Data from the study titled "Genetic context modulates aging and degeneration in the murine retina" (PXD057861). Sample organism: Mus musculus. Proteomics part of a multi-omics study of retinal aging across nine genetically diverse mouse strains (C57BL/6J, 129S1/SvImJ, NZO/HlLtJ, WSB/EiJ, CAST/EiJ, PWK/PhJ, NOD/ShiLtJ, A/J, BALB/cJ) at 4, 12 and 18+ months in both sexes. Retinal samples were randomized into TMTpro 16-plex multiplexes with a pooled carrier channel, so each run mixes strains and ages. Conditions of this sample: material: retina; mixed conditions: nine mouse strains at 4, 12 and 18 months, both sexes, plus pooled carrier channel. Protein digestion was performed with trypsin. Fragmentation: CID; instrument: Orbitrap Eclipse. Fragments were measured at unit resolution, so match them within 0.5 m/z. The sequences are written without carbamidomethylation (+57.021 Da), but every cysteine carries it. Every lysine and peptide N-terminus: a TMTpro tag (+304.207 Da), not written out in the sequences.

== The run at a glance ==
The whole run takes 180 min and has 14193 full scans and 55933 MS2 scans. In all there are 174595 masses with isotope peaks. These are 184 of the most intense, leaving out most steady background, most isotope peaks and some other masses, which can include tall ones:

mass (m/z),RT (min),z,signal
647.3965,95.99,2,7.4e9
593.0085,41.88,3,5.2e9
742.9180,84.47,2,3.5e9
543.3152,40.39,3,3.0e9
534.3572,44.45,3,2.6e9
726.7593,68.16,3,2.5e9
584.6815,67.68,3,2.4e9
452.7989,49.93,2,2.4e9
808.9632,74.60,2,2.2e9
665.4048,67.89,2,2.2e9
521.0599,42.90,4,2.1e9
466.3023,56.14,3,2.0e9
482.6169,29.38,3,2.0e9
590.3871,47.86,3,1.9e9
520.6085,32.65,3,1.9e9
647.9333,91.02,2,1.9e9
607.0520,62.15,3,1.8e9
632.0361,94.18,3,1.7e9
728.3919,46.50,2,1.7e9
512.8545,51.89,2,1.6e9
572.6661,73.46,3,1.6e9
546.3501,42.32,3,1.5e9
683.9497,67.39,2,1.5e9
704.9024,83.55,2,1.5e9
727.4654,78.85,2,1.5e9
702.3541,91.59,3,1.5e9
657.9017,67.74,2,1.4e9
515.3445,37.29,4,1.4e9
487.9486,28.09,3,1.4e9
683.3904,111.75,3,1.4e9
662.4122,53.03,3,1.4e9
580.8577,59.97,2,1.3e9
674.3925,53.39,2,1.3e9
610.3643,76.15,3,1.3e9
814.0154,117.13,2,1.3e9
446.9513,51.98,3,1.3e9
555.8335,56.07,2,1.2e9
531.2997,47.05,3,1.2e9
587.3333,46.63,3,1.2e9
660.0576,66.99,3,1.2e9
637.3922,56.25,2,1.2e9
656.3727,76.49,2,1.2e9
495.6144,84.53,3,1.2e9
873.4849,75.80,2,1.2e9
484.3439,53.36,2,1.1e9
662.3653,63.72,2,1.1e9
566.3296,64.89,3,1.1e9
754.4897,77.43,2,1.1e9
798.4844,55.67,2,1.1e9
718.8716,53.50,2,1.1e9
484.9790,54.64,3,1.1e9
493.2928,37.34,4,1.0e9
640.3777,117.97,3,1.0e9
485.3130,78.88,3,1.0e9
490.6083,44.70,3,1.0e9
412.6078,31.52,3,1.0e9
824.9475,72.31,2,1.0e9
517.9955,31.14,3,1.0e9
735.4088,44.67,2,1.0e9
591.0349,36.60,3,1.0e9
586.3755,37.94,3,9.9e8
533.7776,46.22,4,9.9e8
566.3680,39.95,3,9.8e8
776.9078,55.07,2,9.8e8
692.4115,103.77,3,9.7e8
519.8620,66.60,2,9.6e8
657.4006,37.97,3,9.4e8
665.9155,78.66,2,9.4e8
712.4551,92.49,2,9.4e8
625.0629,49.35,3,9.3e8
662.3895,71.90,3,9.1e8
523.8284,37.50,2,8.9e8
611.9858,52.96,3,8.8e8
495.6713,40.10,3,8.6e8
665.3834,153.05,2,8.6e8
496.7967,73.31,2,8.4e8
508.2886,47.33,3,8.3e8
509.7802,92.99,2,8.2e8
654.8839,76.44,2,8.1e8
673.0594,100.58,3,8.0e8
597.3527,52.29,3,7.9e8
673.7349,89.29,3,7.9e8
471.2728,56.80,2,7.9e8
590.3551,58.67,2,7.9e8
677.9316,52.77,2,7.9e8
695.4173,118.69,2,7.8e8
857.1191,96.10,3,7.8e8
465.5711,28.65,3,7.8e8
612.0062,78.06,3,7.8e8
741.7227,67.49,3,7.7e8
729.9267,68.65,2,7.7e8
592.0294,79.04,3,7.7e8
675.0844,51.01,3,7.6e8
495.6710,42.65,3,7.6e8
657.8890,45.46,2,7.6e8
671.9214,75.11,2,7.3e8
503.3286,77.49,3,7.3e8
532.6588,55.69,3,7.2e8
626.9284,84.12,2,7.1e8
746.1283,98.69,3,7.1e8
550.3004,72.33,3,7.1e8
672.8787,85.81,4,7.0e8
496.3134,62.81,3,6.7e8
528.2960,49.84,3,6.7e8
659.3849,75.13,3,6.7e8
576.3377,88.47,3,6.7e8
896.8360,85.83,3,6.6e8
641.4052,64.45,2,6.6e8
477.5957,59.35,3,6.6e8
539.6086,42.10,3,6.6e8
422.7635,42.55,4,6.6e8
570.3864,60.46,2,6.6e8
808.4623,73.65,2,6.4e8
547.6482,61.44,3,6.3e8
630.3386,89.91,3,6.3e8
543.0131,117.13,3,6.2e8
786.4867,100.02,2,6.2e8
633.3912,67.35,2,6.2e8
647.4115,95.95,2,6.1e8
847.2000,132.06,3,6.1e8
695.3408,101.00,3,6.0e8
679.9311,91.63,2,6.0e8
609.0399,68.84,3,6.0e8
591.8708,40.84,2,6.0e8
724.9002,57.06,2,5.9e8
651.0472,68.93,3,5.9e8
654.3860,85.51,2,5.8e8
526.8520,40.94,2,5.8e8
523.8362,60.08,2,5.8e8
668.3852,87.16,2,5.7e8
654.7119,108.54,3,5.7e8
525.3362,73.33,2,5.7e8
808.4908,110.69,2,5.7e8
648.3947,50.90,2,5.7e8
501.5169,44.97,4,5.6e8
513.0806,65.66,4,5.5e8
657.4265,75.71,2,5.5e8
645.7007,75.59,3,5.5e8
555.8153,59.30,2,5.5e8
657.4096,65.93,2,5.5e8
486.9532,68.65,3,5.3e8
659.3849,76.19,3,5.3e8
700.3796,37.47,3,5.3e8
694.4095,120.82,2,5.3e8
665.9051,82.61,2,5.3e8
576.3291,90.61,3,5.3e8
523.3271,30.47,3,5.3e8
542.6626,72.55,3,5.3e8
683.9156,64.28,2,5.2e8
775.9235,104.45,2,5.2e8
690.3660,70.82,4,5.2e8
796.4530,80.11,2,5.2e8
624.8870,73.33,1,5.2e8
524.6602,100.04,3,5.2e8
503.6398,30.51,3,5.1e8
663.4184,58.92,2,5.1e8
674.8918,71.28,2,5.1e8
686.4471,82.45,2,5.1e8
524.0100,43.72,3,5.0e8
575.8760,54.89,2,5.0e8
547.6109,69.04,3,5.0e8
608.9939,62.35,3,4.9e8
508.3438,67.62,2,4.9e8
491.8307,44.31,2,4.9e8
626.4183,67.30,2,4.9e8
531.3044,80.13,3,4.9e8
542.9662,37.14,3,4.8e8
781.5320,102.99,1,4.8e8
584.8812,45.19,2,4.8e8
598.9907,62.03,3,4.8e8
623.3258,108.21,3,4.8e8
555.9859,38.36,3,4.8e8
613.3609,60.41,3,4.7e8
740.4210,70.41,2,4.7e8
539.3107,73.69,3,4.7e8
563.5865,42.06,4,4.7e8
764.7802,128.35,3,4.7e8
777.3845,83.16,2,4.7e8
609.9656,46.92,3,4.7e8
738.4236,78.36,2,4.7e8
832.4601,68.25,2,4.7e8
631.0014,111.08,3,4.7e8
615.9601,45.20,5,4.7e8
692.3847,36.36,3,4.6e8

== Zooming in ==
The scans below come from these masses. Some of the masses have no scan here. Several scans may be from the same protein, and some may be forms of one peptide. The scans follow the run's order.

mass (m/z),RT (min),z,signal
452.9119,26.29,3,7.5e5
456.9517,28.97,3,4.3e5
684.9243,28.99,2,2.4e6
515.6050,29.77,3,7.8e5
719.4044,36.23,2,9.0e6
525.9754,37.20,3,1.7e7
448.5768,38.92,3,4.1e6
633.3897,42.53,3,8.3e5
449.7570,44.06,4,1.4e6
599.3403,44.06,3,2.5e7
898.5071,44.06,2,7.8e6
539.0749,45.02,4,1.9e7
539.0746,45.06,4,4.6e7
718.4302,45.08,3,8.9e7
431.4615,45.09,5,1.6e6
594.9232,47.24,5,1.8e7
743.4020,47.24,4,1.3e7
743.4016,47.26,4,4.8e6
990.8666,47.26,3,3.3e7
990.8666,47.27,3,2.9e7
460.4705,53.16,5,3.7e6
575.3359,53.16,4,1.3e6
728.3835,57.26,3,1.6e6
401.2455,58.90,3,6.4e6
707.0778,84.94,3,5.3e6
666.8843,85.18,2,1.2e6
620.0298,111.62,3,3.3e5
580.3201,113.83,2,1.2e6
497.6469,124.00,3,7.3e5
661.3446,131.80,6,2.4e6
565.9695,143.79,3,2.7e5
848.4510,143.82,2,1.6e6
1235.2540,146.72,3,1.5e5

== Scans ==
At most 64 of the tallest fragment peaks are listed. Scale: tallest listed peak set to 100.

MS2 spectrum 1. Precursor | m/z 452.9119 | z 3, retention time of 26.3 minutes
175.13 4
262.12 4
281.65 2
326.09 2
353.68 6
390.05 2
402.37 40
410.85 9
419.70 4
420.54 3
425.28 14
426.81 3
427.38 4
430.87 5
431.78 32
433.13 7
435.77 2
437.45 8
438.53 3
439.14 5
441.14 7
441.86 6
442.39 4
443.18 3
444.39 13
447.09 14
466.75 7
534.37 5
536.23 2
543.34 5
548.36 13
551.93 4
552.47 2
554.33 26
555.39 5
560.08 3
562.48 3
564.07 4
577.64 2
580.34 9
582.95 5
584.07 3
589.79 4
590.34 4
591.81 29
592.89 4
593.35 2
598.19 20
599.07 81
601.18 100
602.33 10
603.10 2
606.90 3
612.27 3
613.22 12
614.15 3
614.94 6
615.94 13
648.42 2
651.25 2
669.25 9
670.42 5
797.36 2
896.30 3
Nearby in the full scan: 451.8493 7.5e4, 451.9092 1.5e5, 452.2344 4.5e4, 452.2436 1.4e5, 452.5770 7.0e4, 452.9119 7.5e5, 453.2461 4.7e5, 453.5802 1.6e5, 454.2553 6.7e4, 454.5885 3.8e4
Best match: RVQDEYSR
Posterior probability: 99%
From: Synaptic vesicle glycoprotein 2A (Sv2a, Q9JIS5)
Fragment ions:
mz,ion
175.13,y_1
262.12,y_2
402.37,b_4 2+
425.28,y_3
447.09,parent-H2O 3+
548.36,b_6 2+
554.33,y_4
555.39,y_4 isotope
591.81,b_7 2+
669.25,y_5
797.36,y_6

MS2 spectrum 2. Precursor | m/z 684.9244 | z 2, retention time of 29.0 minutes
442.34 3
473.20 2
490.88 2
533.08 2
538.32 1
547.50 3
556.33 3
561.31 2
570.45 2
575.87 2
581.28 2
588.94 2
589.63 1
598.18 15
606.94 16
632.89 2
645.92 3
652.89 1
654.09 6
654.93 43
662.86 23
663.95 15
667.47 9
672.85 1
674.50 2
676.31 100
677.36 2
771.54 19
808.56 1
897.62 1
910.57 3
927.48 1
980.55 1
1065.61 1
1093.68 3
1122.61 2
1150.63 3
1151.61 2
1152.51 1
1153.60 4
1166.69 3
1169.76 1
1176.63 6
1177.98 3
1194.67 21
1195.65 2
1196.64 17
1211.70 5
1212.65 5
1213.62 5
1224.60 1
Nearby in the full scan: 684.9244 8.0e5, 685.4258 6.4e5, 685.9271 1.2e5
Best match: HRPLATITR
Posterior probability: 99%
From: Grifin (Grifin, Q9D1U0)
Fragment ions:
mz,ion
442.34,b_1
473.20,y_4-NH3
561.31,y_5
581.28,b_2-NH3
598.18,b_2
667.47,a_3
676.31,parent-H2O 2+
771.54,y_7
808.56,b_4
910.57,y_8-NH3
1093.68,b_7
1166.69,a_8
1176.63,b_8-H2O
1194.67,b_8
1195.65,b_8 isotope

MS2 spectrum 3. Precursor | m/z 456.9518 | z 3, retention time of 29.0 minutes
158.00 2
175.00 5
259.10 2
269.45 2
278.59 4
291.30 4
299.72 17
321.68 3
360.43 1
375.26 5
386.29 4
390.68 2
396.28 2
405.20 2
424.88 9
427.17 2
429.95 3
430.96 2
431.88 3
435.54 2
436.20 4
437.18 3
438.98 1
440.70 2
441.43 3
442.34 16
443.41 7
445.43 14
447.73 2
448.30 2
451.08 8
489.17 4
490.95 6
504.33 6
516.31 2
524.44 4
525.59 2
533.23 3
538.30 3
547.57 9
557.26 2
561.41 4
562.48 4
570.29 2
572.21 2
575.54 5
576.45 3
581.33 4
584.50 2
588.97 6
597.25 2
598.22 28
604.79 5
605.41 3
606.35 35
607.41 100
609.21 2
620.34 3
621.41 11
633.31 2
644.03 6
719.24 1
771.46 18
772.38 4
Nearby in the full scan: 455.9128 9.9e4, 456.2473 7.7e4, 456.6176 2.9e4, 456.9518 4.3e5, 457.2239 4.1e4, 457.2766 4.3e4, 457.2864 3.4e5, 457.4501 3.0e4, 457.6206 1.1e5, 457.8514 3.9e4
Same neutral mass as scan 2, in a different charge state and at about the same time. Recurring here: scan 2's b_1, y_5 and y_7.
Best match: HRPLATITR
Posterior probability: 98%
From: Grifin (Grifin, Q9D1U0)
Fragment ions:
mz,ion
175.00,y_1
299.72,b_2 2+
386.29,y_7 2+
442.34,b_1
490.95,b_6 2+
547.57,b_7 2+
561.41,y_5
581.33,b_2-NH3
598.22,b_2 or b_8 2+
771.46,y_7
772.38,y_7 isotope

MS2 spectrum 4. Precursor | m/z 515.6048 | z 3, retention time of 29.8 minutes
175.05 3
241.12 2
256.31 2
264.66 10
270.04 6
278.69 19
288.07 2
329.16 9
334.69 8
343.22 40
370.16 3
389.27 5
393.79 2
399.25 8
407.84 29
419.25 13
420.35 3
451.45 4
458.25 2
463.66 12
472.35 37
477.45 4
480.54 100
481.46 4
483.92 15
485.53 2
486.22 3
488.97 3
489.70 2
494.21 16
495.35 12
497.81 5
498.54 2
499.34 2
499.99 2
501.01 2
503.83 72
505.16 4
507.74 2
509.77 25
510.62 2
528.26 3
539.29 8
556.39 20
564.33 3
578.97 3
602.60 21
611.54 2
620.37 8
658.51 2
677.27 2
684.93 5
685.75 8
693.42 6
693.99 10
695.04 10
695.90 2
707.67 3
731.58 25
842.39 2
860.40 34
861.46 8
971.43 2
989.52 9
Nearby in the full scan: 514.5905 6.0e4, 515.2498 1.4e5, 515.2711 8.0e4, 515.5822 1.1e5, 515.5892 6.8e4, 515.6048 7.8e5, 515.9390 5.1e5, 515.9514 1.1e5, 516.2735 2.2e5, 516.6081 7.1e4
Best match: NHEEEVNTLR
Posterior probability: 99%
From: Keratin, type I cuticular Ha1 (Krt31, Q61765) (or a close relative), a common contaminant
Fragment ions:
mz,ion
175.05,y_1
278.69,b_2 2+
343.22,b_3 2+
389.27,y_3
407.84,b_4 2+
419.25,b_1
420.35,b_1 isotope
463.66,b_5-H2O 2+ or b_5-NH3 2+
472.35,b_5 2+
509.77,parent-H2O 3+
539.29,b_2-NH3
556.39,b_2
578.97,b_7 2+
602.60,y_5
620.37,b_8-H2O 2+
731.58,y_6
860.40,y_7
861.46,y_7 isotope
989.52,y_8

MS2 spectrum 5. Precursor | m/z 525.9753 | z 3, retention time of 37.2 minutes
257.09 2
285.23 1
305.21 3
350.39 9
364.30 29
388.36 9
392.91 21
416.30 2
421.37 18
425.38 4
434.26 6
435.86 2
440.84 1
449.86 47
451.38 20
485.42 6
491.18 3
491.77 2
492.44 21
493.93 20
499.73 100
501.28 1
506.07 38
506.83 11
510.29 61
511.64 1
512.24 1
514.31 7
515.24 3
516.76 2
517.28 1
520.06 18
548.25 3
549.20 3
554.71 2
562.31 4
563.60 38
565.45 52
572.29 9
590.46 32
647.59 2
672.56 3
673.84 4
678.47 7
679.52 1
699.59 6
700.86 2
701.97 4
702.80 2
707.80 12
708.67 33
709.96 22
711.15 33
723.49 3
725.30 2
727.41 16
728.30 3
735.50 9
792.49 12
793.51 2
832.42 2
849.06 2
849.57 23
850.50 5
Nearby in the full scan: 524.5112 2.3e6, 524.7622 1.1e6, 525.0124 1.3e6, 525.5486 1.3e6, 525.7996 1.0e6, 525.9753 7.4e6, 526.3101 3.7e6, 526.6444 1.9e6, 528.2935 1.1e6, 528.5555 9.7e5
Best match: EGVHGGGLNK
Posterior probability: 99%
From: Profilin-2 (Pfn2, Q9JJV2)
Fragment ions:
mz,ion
364.30,b_4 2+
392.91,b_5 2+
421.37,b_6 2+
425.38,y_6 2+
449.86,b_7 2+
451.38,y_1
493.93,y_7 2+
506.07,b_8 2+
520.06,parent-H2O 3+
562.31,a_3
563.60,b_9 2+
565.45,y_2
572.29,b_3-H2O or y_9 2+
590.46,b_3
678.47,y_3
679.52,y_3 isotope
727.41,b_4
728.30,b_4 isotope
735.50,y_4
792.49,y_5
793.51,y_5 isotope
849.57,y_6
850.50,y_6 isotope

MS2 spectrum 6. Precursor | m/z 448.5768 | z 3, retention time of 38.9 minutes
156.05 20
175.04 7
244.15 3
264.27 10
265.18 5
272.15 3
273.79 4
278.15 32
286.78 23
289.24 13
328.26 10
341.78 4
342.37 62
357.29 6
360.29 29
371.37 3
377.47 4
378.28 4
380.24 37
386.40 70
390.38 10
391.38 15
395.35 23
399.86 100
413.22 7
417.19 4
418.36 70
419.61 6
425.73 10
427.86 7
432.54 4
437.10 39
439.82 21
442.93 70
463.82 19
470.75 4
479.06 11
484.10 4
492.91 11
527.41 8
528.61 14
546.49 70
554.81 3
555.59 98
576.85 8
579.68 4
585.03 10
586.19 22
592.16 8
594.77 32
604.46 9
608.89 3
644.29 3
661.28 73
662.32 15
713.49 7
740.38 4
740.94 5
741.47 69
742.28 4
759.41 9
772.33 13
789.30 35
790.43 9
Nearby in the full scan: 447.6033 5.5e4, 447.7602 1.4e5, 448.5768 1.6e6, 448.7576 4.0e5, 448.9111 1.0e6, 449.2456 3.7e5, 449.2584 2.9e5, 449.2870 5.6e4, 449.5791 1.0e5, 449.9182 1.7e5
Best match: IHQDWANR
Posterior probability: 99%
From: Protein BRICK1 (Brk1, Q91VR8)
Fragment ions:
mz,ion
175.04,y_1
273.79,y_4 2+
278.15,b_2 2+
289.24,y_2
342.37,b_3 2+ or y_3-H2O
360.29,y_3
390.38,a_1
395.35,y_6 2+
399.86,b_4 2+
418.36,b_1
442.93,parent-H2O 3+
463.82,y_7 2+
492.91,b_5 2+
527.41,a_2
528.61,b_6 2+
546.49,y_4
555.59,b_2
661.28,y_5
662.32,y_5 isotope
789.30,y_6
790.43,y_6 isotope

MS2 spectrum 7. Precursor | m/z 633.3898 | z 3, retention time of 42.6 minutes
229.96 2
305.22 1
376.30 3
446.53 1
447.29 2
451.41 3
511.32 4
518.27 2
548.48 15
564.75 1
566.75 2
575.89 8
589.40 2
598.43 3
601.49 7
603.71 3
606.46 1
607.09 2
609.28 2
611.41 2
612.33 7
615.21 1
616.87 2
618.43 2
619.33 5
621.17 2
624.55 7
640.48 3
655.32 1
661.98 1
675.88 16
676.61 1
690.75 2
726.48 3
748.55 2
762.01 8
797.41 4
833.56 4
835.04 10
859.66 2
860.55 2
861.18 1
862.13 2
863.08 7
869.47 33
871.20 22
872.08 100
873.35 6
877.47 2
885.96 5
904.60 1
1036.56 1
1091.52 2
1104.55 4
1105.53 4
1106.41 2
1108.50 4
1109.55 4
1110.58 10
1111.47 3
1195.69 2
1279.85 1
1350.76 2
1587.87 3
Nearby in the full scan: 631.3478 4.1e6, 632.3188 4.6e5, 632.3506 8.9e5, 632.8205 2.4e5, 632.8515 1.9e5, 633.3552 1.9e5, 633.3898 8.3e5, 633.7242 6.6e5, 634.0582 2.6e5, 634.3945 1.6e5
Best match: AAAAKEEAPK
Posterior probability: 99%
From: Brain acid soluble protein 1 (Basp1, Q91XV3)
Fragment ions:
mz,ion
376.30,b_1
451.41,y_1
511.32,b_5 2+
548.48,y_2
575.89,b_6 2+
589.40,b_4
601.49,y_3-H2O
619.33,y_3
640.48,b_7 2+
675.88,b_8 2+
726.48,y_8 2+
762.01,y_9 2+
877.47,y_5
1350.76,b_8

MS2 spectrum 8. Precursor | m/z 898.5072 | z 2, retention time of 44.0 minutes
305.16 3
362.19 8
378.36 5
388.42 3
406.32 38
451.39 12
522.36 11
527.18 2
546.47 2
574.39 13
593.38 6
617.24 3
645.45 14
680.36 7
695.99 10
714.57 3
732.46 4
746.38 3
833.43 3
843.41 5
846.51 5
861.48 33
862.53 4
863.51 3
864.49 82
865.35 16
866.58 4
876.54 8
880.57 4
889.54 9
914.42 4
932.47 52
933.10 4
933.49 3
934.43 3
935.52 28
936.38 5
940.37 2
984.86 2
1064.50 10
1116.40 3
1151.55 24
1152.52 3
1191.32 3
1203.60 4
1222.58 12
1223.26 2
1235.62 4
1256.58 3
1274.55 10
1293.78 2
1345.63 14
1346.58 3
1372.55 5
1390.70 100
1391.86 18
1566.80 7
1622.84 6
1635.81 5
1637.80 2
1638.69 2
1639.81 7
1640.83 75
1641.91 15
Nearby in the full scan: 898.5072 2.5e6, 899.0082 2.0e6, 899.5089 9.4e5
Best match: TPAASEAPSSAAK
Posterior probability: 99%
From: Brain acid soluble protein 1 (Basp1, Q91XV3)
Fragment ions:
mz,ion
378.36,a_1
406.32,b_1
451.39,y_1
522.36,y_2
546.47,a_3
574.39,b_3
593.38,y_3
645.45,b_4
680.36,y_4
695.99,y_12 2+
732.46,b_5
833.43,a_6
843.41,b_6-H2O
846.51,y_6-H2O
861.48,b_6
862.53,b_6 isotope
864.49,y_6
865.35,y_6 isotope
889.54,parent-H2O 2+
914.42,b_7-H2O
932.47,b_7
935.52,y_7
936.38,y_7 isotope
1064.50,y_8
1151.55,y_9
1152.52,y_9 isotope
1203.60,b_10
1222.58,y_10
1256.58,b_11-H2O
1274.55,b_11
1293.78,y_11
1345.63,b_12
1346.58,b_12 isotope
1390.70,y_12
1391.86,y_12 isotope

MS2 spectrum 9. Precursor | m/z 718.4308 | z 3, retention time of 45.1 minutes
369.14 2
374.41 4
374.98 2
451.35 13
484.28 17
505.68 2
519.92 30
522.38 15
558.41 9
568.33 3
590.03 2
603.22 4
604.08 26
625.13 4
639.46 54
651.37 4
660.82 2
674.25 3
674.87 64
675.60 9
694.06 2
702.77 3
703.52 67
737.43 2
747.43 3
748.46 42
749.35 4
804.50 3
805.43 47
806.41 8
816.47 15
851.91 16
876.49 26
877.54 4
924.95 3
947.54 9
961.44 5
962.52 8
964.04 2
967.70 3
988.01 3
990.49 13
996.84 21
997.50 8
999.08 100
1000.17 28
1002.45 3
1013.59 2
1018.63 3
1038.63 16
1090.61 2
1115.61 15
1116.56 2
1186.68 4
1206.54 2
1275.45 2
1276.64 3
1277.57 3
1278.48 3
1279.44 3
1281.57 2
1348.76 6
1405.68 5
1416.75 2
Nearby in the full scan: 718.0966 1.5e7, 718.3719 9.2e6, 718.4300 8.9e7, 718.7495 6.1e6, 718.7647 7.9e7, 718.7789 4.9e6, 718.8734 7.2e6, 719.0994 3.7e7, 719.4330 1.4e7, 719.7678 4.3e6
Best match: KTEAPAAAGPEAK
Posterior probability: 99%
From: Brain acid soluble protein 1 (Basp1, Q91XV3)
Fragment ions:
mz,ion
451.35,y_1
484.28,b_3 2+
519.92,b_4 2+
522.38,y_2
558.41,y_9 2+
568.33,b_5 2+
604.08,b_6 2+
639.46,b_7 2+
651.37,y_3
674.87,b_8 2+
703.52,b_9 2+
737.43,b_1
748.46,y_4
749.35,y_4 isotope
805.43,y_5
806.41,y_5 isotope
816.47,b_11 2+
851.91,b_12 2+
876.49,y_6
877.54,y_6 isotope
947.54,y_7
967.70,b_3
1018.63,y_8
1038.63,b_4
1115.61,y_9
1116.56,y_9 isotope
1186.68,y_10
1348.76,b_8
1405.68,b_9
1416.75,y_12

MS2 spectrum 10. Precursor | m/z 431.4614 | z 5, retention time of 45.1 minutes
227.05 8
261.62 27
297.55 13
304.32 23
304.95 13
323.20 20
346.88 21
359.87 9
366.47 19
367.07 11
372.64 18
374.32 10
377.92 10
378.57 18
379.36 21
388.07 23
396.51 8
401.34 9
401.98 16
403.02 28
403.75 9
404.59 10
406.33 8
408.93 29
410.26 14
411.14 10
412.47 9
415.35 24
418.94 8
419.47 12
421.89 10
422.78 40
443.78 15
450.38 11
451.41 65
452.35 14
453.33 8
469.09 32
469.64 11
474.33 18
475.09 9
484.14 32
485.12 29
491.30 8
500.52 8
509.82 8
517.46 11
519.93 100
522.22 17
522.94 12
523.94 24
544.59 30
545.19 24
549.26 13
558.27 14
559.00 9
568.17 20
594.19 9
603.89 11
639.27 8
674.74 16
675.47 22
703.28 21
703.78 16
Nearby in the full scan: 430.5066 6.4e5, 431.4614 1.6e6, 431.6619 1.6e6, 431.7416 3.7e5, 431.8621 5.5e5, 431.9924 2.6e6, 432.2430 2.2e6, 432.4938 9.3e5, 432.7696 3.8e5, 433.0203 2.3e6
The same neutral mass as scan 9, in a different charge state and at about the same time. Shared peaks include scan 9's b_3 2+, b_4 2+, b_6 2+, y_1 and y_2.
Best match: KTEAPAAAGPEAK
Posterior probability: 99%
From: Brain acid soluble protein 1 (Basp1, Q91XV3)
Fragment ions:
mz,ion
451.41,y_1
452.35,y_1 isotope
474.33,y_7 2+
484.14,b_3 2+
509.82,y_8 2+
519.93,b_4 2+
522.22,y_2
603.89,b_6 2+

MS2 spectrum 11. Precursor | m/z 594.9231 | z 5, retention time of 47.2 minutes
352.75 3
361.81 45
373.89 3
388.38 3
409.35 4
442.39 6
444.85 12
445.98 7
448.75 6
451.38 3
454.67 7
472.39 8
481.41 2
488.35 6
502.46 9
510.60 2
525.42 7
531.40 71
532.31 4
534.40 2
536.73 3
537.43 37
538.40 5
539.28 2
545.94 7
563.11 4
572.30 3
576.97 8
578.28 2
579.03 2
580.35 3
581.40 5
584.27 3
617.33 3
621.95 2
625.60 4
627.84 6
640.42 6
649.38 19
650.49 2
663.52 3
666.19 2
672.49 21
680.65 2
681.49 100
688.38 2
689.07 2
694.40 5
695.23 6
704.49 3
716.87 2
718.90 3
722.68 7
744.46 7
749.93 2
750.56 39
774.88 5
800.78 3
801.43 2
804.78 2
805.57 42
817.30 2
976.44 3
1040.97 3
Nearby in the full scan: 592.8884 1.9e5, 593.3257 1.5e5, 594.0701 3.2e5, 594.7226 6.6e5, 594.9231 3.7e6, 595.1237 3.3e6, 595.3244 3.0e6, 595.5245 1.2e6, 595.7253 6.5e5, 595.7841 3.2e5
Best match: SDAAPAASDSKPSSAEPAPSSK
Posterior probability: 99%
From: Brain acid soluble protein 1 (Basp1, Q91XV3)
Fragment ions:
mz,ion
361.81,y_4 2+
444.85,b_7 2+
451.38,y_1
578.28,b_3
649.38,b_4
650.49,b_4 isotope
672.49,y_11-H2O 2+
681.49,y_11 2+
805.57,b_11 2+

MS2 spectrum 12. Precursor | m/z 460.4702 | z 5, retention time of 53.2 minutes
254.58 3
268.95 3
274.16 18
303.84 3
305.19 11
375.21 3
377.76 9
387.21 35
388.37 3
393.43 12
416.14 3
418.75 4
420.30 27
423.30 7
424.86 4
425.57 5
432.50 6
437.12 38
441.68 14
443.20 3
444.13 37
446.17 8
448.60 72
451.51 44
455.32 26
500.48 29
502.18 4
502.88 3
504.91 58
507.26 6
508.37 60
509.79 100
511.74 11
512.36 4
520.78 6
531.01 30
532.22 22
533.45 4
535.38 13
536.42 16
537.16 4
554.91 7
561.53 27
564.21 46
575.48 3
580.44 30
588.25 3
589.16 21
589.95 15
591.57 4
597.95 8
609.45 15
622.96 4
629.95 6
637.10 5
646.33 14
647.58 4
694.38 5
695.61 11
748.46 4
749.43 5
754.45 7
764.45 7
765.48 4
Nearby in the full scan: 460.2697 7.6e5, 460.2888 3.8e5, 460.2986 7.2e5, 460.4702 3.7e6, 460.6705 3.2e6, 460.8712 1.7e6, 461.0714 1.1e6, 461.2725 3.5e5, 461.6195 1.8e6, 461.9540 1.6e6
Best match: KGDVLHMHYTGK
Posterior probability: 99%
From: Peptidyl-prolyl cis-trans isomerase FKBP2 (Fkbp2, P45878)
Fragment ions:
mz,ion
305.19,y_3 2+
393.43,y_7 3+
451.51,y_1
455.32,b_3 2+ or y_5 2+
504.91,b_4 2+
508.37,y_2
509.79,b_8 3+
561.53,b_5 2+
564.21,b_9 3+
580.44,y_7-H2O 2+
589.16,y_7 2+
609.45,y_3
646.33,y_8 2+
695.61,y_9 2+ or b_7 2+

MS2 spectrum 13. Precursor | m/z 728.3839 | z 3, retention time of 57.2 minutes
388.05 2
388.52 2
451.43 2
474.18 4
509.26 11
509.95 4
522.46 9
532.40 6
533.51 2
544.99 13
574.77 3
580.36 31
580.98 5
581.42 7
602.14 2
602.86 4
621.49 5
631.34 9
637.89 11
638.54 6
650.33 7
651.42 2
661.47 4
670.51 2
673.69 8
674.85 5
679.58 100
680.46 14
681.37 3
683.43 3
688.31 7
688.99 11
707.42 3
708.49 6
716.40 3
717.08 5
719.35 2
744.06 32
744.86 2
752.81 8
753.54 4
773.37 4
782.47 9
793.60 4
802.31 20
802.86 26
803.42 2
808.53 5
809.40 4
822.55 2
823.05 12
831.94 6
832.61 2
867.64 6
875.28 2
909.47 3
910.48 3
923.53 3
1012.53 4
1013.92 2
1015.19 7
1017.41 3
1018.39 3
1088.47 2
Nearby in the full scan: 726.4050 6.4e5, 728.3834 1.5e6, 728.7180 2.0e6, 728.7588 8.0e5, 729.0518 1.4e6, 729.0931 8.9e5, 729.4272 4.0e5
Best match: ESEPQAAADATEVKE
Posterior probability: 99%
From: Brain acid soluble protein 1 (Basp1, Q91XV3)
Fragment ions:
mz,ion
509.26,b_7 2+
544.99,b_8 2+
580.36,y_2
637.89,b_10 2+
650.33,b_3
651.42,b_3 isotope
661.47,y_3-H2O
679.58,y_3 or b_11-H2O 2+
744.06,b_12-H2O 2+
752.81,b_12 2+
802.86,b_13 2+
808.53,y_4
823.05,y_13-H2O 2+
831.94,y_13 2+
909.47,y_5
1017.41,b_7
1088.47,b_8

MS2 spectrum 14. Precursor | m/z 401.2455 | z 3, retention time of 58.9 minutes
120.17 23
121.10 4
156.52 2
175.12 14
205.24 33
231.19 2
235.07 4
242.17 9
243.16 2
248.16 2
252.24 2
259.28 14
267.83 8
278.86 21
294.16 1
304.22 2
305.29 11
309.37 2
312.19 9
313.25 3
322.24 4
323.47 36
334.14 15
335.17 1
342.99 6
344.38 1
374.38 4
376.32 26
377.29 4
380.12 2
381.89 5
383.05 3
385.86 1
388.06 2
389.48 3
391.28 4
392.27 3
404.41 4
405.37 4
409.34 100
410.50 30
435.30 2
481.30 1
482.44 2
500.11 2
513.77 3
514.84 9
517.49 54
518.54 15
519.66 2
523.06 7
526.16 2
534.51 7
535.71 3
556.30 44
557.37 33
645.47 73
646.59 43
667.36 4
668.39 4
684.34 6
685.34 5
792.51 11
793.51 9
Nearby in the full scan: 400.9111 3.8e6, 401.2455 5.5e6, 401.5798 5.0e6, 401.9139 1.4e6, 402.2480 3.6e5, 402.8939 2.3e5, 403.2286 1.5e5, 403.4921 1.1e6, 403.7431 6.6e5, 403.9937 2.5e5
Best match: VLQFPHR via the M+1 peak
Posterior probability: 99%
From: Grifin (Grifin, Q9D1U0)
Fragment ions:
mz,ion
120.17,imm(F)
175.12,y_1
205.24,y_3 2+
259.28,b_2 2+
278.86,y_4 2+
312.19,y_2
323.47,b_3 2+
334.14,y_5-NH3 2+ or y_5-H2O 2+
376.32,a_1
404.41,b_1
409.34,y_3
410.50,y_3 isotope
513.77,b_6 2+
517.49,b_2
518.54,b_2 isotope
556.30,y_4
645.47,b_3
667.36,y_5-NH3
684.34,y_5
792.51,b_4

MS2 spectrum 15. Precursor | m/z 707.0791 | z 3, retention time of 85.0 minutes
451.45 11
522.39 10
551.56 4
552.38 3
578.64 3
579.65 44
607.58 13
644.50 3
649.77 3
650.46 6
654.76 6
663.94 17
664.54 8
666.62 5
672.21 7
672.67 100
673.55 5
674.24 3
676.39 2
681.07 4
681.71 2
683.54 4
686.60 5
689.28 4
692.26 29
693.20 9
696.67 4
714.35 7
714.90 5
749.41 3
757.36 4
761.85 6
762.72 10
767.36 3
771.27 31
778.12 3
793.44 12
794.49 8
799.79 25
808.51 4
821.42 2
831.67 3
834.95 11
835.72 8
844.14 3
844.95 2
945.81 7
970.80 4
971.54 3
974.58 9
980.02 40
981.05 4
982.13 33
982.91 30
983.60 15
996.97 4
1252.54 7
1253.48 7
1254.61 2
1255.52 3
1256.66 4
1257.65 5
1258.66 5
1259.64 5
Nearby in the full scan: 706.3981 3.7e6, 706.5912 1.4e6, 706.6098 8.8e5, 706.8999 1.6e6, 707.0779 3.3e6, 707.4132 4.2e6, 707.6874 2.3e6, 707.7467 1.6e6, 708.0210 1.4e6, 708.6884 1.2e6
Best match: REGFFTNGLTLGAK
Posterior probability: 99%
From: Profilin-2 (Pfn2, Q9JJV2)
Fragment ions:
mz,ion
451.45,y_1
522.39,y_2
579.65,y_3
607.58,b_8 2+
692.26,y_4
693.20,y_4 isotope
771.27,b_11 2+
793.44,y_5
799.79,b_12 2+
834.95,b_13 2+

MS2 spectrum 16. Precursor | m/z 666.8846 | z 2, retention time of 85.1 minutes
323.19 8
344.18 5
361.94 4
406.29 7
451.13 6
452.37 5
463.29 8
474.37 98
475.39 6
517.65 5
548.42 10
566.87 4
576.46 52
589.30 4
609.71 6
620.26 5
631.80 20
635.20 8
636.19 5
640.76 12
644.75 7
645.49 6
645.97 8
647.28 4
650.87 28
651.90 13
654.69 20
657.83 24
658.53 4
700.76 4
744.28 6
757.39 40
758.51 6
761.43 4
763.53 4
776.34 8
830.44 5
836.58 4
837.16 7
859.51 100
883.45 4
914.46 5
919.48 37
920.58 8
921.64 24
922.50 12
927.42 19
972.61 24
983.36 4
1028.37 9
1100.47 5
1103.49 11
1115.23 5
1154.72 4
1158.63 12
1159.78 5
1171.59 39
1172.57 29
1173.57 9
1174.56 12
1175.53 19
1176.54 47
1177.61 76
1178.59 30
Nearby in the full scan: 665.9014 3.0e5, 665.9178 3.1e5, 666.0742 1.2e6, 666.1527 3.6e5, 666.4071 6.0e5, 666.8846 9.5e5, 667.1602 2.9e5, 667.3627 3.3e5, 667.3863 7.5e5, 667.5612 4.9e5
Best match: TGIPADIWR
Posterior probability: 99%
From: Methionine--tRNA ligase, cytoplasmic (Mars1, Q68FL6)
Fragment ions:
mz,ion
344.18,y_2-NH3
406.29,b_1
463.29,b_2
474.37,y_3
475.39,y_3 isotope
548.42,a_3
576.46,b_3
589.30,y_4
645.49,a_4
657.83,parent-H2O 2+
757.39,y_6
758.51,y_6 isotope
859.51,b_6
927.42,y_8
972.61,b_7
1158.63,b_8
1159.78,b_8 isotope

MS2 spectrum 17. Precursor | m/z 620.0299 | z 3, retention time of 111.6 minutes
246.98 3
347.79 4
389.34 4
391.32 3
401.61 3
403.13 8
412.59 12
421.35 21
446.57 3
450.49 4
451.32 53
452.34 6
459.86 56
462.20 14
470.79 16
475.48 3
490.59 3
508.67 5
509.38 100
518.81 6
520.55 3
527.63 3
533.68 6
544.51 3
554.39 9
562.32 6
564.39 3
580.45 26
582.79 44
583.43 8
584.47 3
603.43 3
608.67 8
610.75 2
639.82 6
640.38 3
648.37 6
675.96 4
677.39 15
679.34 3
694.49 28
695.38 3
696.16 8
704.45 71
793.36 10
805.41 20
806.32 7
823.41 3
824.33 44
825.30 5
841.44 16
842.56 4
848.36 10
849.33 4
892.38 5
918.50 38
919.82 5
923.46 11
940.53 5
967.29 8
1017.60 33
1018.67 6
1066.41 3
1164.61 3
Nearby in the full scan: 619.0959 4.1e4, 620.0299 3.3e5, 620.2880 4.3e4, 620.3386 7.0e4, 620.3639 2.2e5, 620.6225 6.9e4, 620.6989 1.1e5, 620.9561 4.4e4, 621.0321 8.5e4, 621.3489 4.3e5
Best match: LNSWIVFNEK
Posterior probability: 99%
From: Nesprin-2 (Syne2, Q6ZWQ0)
Fragment ions:
mz,ion
347.79,y_3 2+
403.13,b_4 2+
421.35,y_4 2+
451.32,y_1
452.34,y_1 isotope
459.86,b_5 2+
470.79,y_5 2+
509.38,b_6 2+
562.32,y_2-H2O
580.45,y_2
582.79,b_7 2+
639.82,b_8 2+
677.39,y_3-NH3
694.49,y_3
704.45,b_9 2+
805.41,b_4
806.32,b_4 isotope
823.41,y_4-H2O
841.44,y_4
842.56,y_4 isotope
918.50,b_5
940.53,y_5
1017.60,b_6
1018.67,b_6 isotope
1164.61,b_7

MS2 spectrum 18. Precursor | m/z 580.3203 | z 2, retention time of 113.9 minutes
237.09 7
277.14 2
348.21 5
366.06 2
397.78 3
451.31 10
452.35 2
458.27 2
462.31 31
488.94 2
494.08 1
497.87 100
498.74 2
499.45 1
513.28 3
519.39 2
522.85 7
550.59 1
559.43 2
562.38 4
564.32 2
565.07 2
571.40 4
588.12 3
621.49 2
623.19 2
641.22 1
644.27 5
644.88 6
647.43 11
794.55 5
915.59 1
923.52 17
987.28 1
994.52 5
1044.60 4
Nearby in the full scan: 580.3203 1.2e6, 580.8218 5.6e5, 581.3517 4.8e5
Best match: TLQFEAF
Posterior probability: 99%
From: Grifin (Grifin, Q9D1U0)
Fragment ions:
mz,ion
237.09,y_2
348.21,y_3-H2O
513.28,y_4
519.39,b_2
571.40,parent-H2O 2+
647.43,b_3
794.55,b_4
923.52,b_5
994.52,b_6

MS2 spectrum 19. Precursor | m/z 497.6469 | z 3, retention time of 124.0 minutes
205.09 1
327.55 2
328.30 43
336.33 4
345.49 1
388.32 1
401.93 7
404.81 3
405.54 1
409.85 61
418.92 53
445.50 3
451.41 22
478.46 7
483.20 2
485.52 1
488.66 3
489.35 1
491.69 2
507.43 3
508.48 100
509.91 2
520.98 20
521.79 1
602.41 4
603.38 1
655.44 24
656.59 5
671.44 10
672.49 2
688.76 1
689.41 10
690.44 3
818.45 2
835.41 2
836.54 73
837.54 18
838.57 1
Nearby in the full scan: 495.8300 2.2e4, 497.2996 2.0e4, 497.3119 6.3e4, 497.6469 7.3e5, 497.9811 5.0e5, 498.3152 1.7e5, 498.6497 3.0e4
Best match: ILASFFGK
Posterior probability: 99%
From: Kynurenine--oxoglutarate transaminase 1 (Kyat1, Q8BTY1)
Fragment ions:
mz,ion
328.30,y_3 2+
336.33,b_4-H2O 2+
401.93,y_4 2+
409.85,b_5-H2O 2+
418.92,b_5 2+
445.50,y_5 2+
451.41,y_1
491.69,parent-H2O 3+
508.48,y_2
520.98,b_7 2+
602.41,b_3
603.38,b_3 isotope
655.44,y_3
656.59,y_3 isotope
671.44,b_4-H2O
672.49,b_4-H2O isotope
689.41,b_4
690.44,b_4 isotope
818.45,b_5-H2O
836.54,b_5
837.54,b_5 isotope

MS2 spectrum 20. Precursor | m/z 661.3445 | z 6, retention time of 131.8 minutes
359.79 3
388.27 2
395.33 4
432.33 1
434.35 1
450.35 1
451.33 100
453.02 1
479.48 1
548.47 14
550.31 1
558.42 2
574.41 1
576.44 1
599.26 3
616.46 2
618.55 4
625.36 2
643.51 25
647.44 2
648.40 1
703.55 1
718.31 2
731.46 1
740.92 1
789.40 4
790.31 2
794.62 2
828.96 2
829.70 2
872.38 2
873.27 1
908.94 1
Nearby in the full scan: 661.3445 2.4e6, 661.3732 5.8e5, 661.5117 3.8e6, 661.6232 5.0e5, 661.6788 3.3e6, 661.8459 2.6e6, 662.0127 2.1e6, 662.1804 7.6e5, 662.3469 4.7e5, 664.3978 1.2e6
Best match: AEAAAAPAPAAGPGQMSFTFASPTQVFFDSANVK
Posterior probability: 90%
From: ATP synthase F(1) complex subunit delta, mitochondrial (Atp5f1d, Q9D3D9)
Fragment ions:
mz,ion
395.33,b_6 2+
451.33,y_1
548.47,a_3
558.42,b_3-H2O
789.40,b_6
790.31,b_6 isotope

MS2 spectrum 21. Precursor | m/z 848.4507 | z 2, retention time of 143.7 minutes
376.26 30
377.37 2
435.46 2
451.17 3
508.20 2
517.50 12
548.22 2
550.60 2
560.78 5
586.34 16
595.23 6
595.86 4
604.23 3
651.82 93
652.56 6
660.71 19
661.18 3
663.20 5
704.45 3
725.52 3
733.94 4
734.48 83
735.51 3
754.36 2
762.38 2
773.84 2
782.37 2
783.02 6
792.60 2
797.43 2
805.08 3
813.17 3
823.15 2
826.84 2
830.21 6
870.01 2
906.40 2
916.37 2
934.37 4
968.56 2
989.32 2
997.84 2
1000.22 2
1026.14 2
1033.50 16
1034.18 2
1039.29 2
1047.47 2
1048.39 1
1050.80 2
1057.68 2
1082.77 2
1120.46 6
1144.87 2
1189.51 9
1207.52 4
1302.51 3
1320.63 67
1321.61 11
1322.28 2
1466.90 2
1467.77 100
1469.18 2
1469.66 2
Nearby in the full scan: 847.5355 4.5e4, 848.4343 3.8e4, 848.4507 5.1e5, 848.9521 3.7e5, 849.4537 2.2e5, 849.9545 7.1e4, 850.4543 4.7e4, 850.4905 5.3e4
Best match: WGQEEVSSIFPL
Posterior probability: 99%
From: Grifin (Grifin, Q9D1U0)
Fragment ions:
mz,ion
376.26,y_3
377.37,y_3 isotope
548.22,b_2
663.20,y_6
906.40,a_5
934.37,b_5
1033.50,b_6
1120.46,b_7
1189.51,b_8-H2O
1207.52,b_8
1302.51,b_9-H2O
1320.63,b_9
1321.61,b_9 isotope
1467.77,b_10

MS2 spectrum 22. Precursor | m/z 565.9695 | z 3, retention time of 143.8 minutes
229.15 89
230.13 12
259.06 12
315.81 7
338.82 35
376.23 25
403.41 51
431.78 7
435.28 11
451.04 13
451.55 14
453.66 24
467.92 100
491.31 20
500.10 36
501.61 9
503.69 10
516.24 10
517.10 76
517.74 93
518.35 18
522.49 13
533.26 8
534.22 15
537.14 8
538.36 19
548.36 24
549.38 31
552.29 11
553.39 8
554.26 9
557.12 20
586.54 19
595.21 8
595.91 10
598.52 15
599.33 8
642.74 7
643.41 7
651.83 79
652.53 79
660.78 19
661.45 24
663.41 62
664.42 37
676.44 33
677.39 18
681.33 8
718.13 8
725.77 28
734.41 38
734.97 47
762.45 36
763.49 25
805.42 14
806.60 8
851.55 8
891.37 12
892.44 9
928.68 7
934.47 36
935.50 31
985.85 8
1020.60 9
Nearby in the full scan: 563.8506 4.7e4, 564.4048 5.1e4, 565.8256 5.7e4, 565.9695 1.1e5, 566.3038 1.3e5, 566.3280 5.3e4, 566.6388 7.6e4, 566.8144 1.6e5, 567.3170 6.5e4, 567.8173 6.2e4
The same neutral mass as scan 21, in a different charge state and at about the same time. Recurring here: that scan's b_2, b_5, y_3 and y_6.
Best match: WGQEEVSSIFPL
Posterior probability: 99%
From: Grifin (Grifin, Q9D1U0)
Fragment ions:
mz,ion
229.15,y_2
376.23,y_3
491.31,b_1
517.74,b_6 2+
548.36,b_2
651.83,b_9-H2O 2+
660.78,b_9 2+
663.41,y_6
676.44,b_3
677.39,b_3 isotope
734.41,b_10 2+
762.45,y_7
805.42,b_4
806.60,b_4 isotope
891.37,y_8
934.47,b_5
1020.60,y_9

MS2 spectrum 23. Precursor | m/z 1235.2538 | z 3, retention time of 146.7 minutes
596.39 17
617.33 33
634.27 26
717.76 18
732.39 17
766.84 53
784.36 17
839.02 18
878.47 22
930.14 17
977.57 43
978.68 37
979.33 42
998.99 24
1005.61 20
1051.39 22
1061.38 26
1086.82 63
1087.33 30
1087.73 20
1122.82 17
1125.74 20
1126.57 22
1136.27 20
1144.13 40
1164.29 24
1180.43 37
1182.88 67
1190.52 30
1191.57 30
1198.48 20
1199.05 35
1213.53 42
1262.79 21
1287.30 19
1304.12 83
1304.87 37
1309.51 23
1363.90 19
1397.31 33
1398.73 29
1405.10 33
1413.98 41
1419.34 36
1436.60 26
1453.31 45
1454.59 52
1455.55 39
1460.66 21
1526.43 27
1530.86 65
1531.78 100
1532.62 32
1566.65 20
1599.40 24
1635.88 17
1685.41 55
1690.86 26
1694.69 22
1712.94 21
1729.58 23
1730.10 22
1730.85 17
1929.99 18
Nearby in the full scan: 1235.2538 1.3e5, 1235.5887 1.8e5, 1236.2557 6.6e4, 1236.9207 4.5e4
Best match: VTEMLVNVLNICSDDELGSEEDGFDGATAAAR via the M+1 peak
Posterior probability: 50%
Lower-ranked matches: VTEMLVN(deam)VLNICSDDELGSEEDGFDGATAAAR, 30%; VTEMLVNVLN(deam)ICSDDELGSEEDGFDGATAAAR, 5%
From: Protein phosphatase 3 catalytic subunit alpha (Ppp3ca, P63328)
Fragment ions (best match):
mz,ion
617.33,y_7
634.27,b_3
732.39,y_8
878.47,b_5
977.57,b_6
1051.39,y_11
1086.82,y_21 2+
1125.74,b_17 2+
1180.43,y_12
1190.52,b_8
1309.51,y_13
1363.90,y_26 2+
1436.60,y_15-NH3
1460.66,y_28-H2O 2+
1530.86,b_11
1566.65,y_16
1690.86,b_12
1729.58,b_30 2+

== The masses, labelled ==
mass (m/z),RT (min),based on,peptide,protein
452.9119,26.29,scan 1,RVQDEYSR,Sv2a
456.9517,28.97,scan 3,HRPLATITR,Grifin
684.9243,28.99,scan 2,HRPLATITR,Grifin
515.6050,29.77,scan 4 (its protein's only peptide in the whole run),NHEEEVNTLR,"Krt31 (or a close relative), a contaminant (rests on one peptide)"
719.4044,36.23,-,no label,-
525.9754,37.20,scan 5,EGVHGGGLNK,Pfn2
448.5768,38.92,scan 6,IHQDWANR,Brk1
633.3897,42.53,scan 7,AAAAKEEAPK,Basp1
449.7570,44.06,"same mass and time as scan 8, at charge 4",TPAASEAPSSAAK,Basp1
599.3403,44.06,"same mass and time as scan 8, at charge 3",TPAASEAPSSAAK,Basp1
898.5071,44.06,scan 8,TPAASEAPSSAAK,Basp1
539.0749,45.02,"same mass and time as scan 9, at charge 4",KTEAPAAAGPEAK,Basp1
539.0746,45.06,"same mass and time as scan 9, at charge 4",KTEAPAAAGPEAK,Basp1
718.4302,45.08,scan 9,KTEAPAAAGPEAK,Basp1
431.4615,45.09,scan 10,KTEAPAAAGPEAK,Basp1
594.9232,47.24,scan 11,SDAAPAASDSKPSSAEPAPSSK,Basp1
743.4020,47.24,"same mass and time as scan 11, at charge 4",SDAAPAASDSKPSSAEPAPSSK,Basp1
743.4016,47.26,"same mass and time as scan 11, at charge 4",SDAAPAASDSKPSSAEPAPSSK,Basp1
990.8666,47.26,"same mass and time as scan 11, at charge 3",SDAAPAASDSKPSSAEPAPSSK,Basp1
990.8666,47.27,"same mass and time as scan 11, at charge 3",SDAAPAASDSKPSSAEPAPSSK,Basp1
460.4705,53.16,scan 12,KGDVLHMHYTGK,Fkbp2
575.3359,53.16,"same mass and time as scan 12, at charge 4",KGDVLHMHYTGK,Fkbp2
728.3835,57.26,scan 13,ESEPQAAADATEVKE,Basp1
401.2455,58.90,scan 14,VLQFPHR via the M+1 peak,Grifin
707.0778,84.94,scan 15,REGFFTNGLTLGAK,Pfn2
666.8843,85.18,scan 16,TGIPADIWR,Mars1
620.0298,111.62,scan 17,LNSWIVFNEK,Syne2
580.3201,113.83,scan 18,TLQFEAF,Grifin
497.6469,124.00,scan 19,ILASFFGK,Kyat1
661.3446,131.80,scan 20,AEAAAAPAPAAGPGQMSFTFASPTQVFFDSANVK,Atp5f1d
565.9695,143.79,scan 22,WGQEEVSSIFPL,Grifin
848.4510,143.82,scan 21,WGQEEVSSIFPL,Grifin
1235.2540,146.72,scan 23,VTEMLVNVLNICSDDELGSEEDGFDGATAAAR via the M+1 peak (modification uncertain),Ppp3ca

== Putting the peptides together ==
- Scans 2, 3, 14, 18, 21 and 22: 4 peptides of Grifin (Grifin, Q9D1U0). These scans cover residues 2-8, 66-77 and 103-118 of its 144 residues.
- Scans 5 and 15: 2 peptides of Profilin-2 (Pfn2, Q9JJV2). These scans cover residues 56-69 and 117-126 of its 140 residues.
- Scans 7, 8, 9, 10, 11 and 13: 5 peptides of Brain acid soluble protein 1 (Basp1, Q91XV3). These scans cover residues 39-53, 77-86, 147-181 and 183-195 of its 226 residues.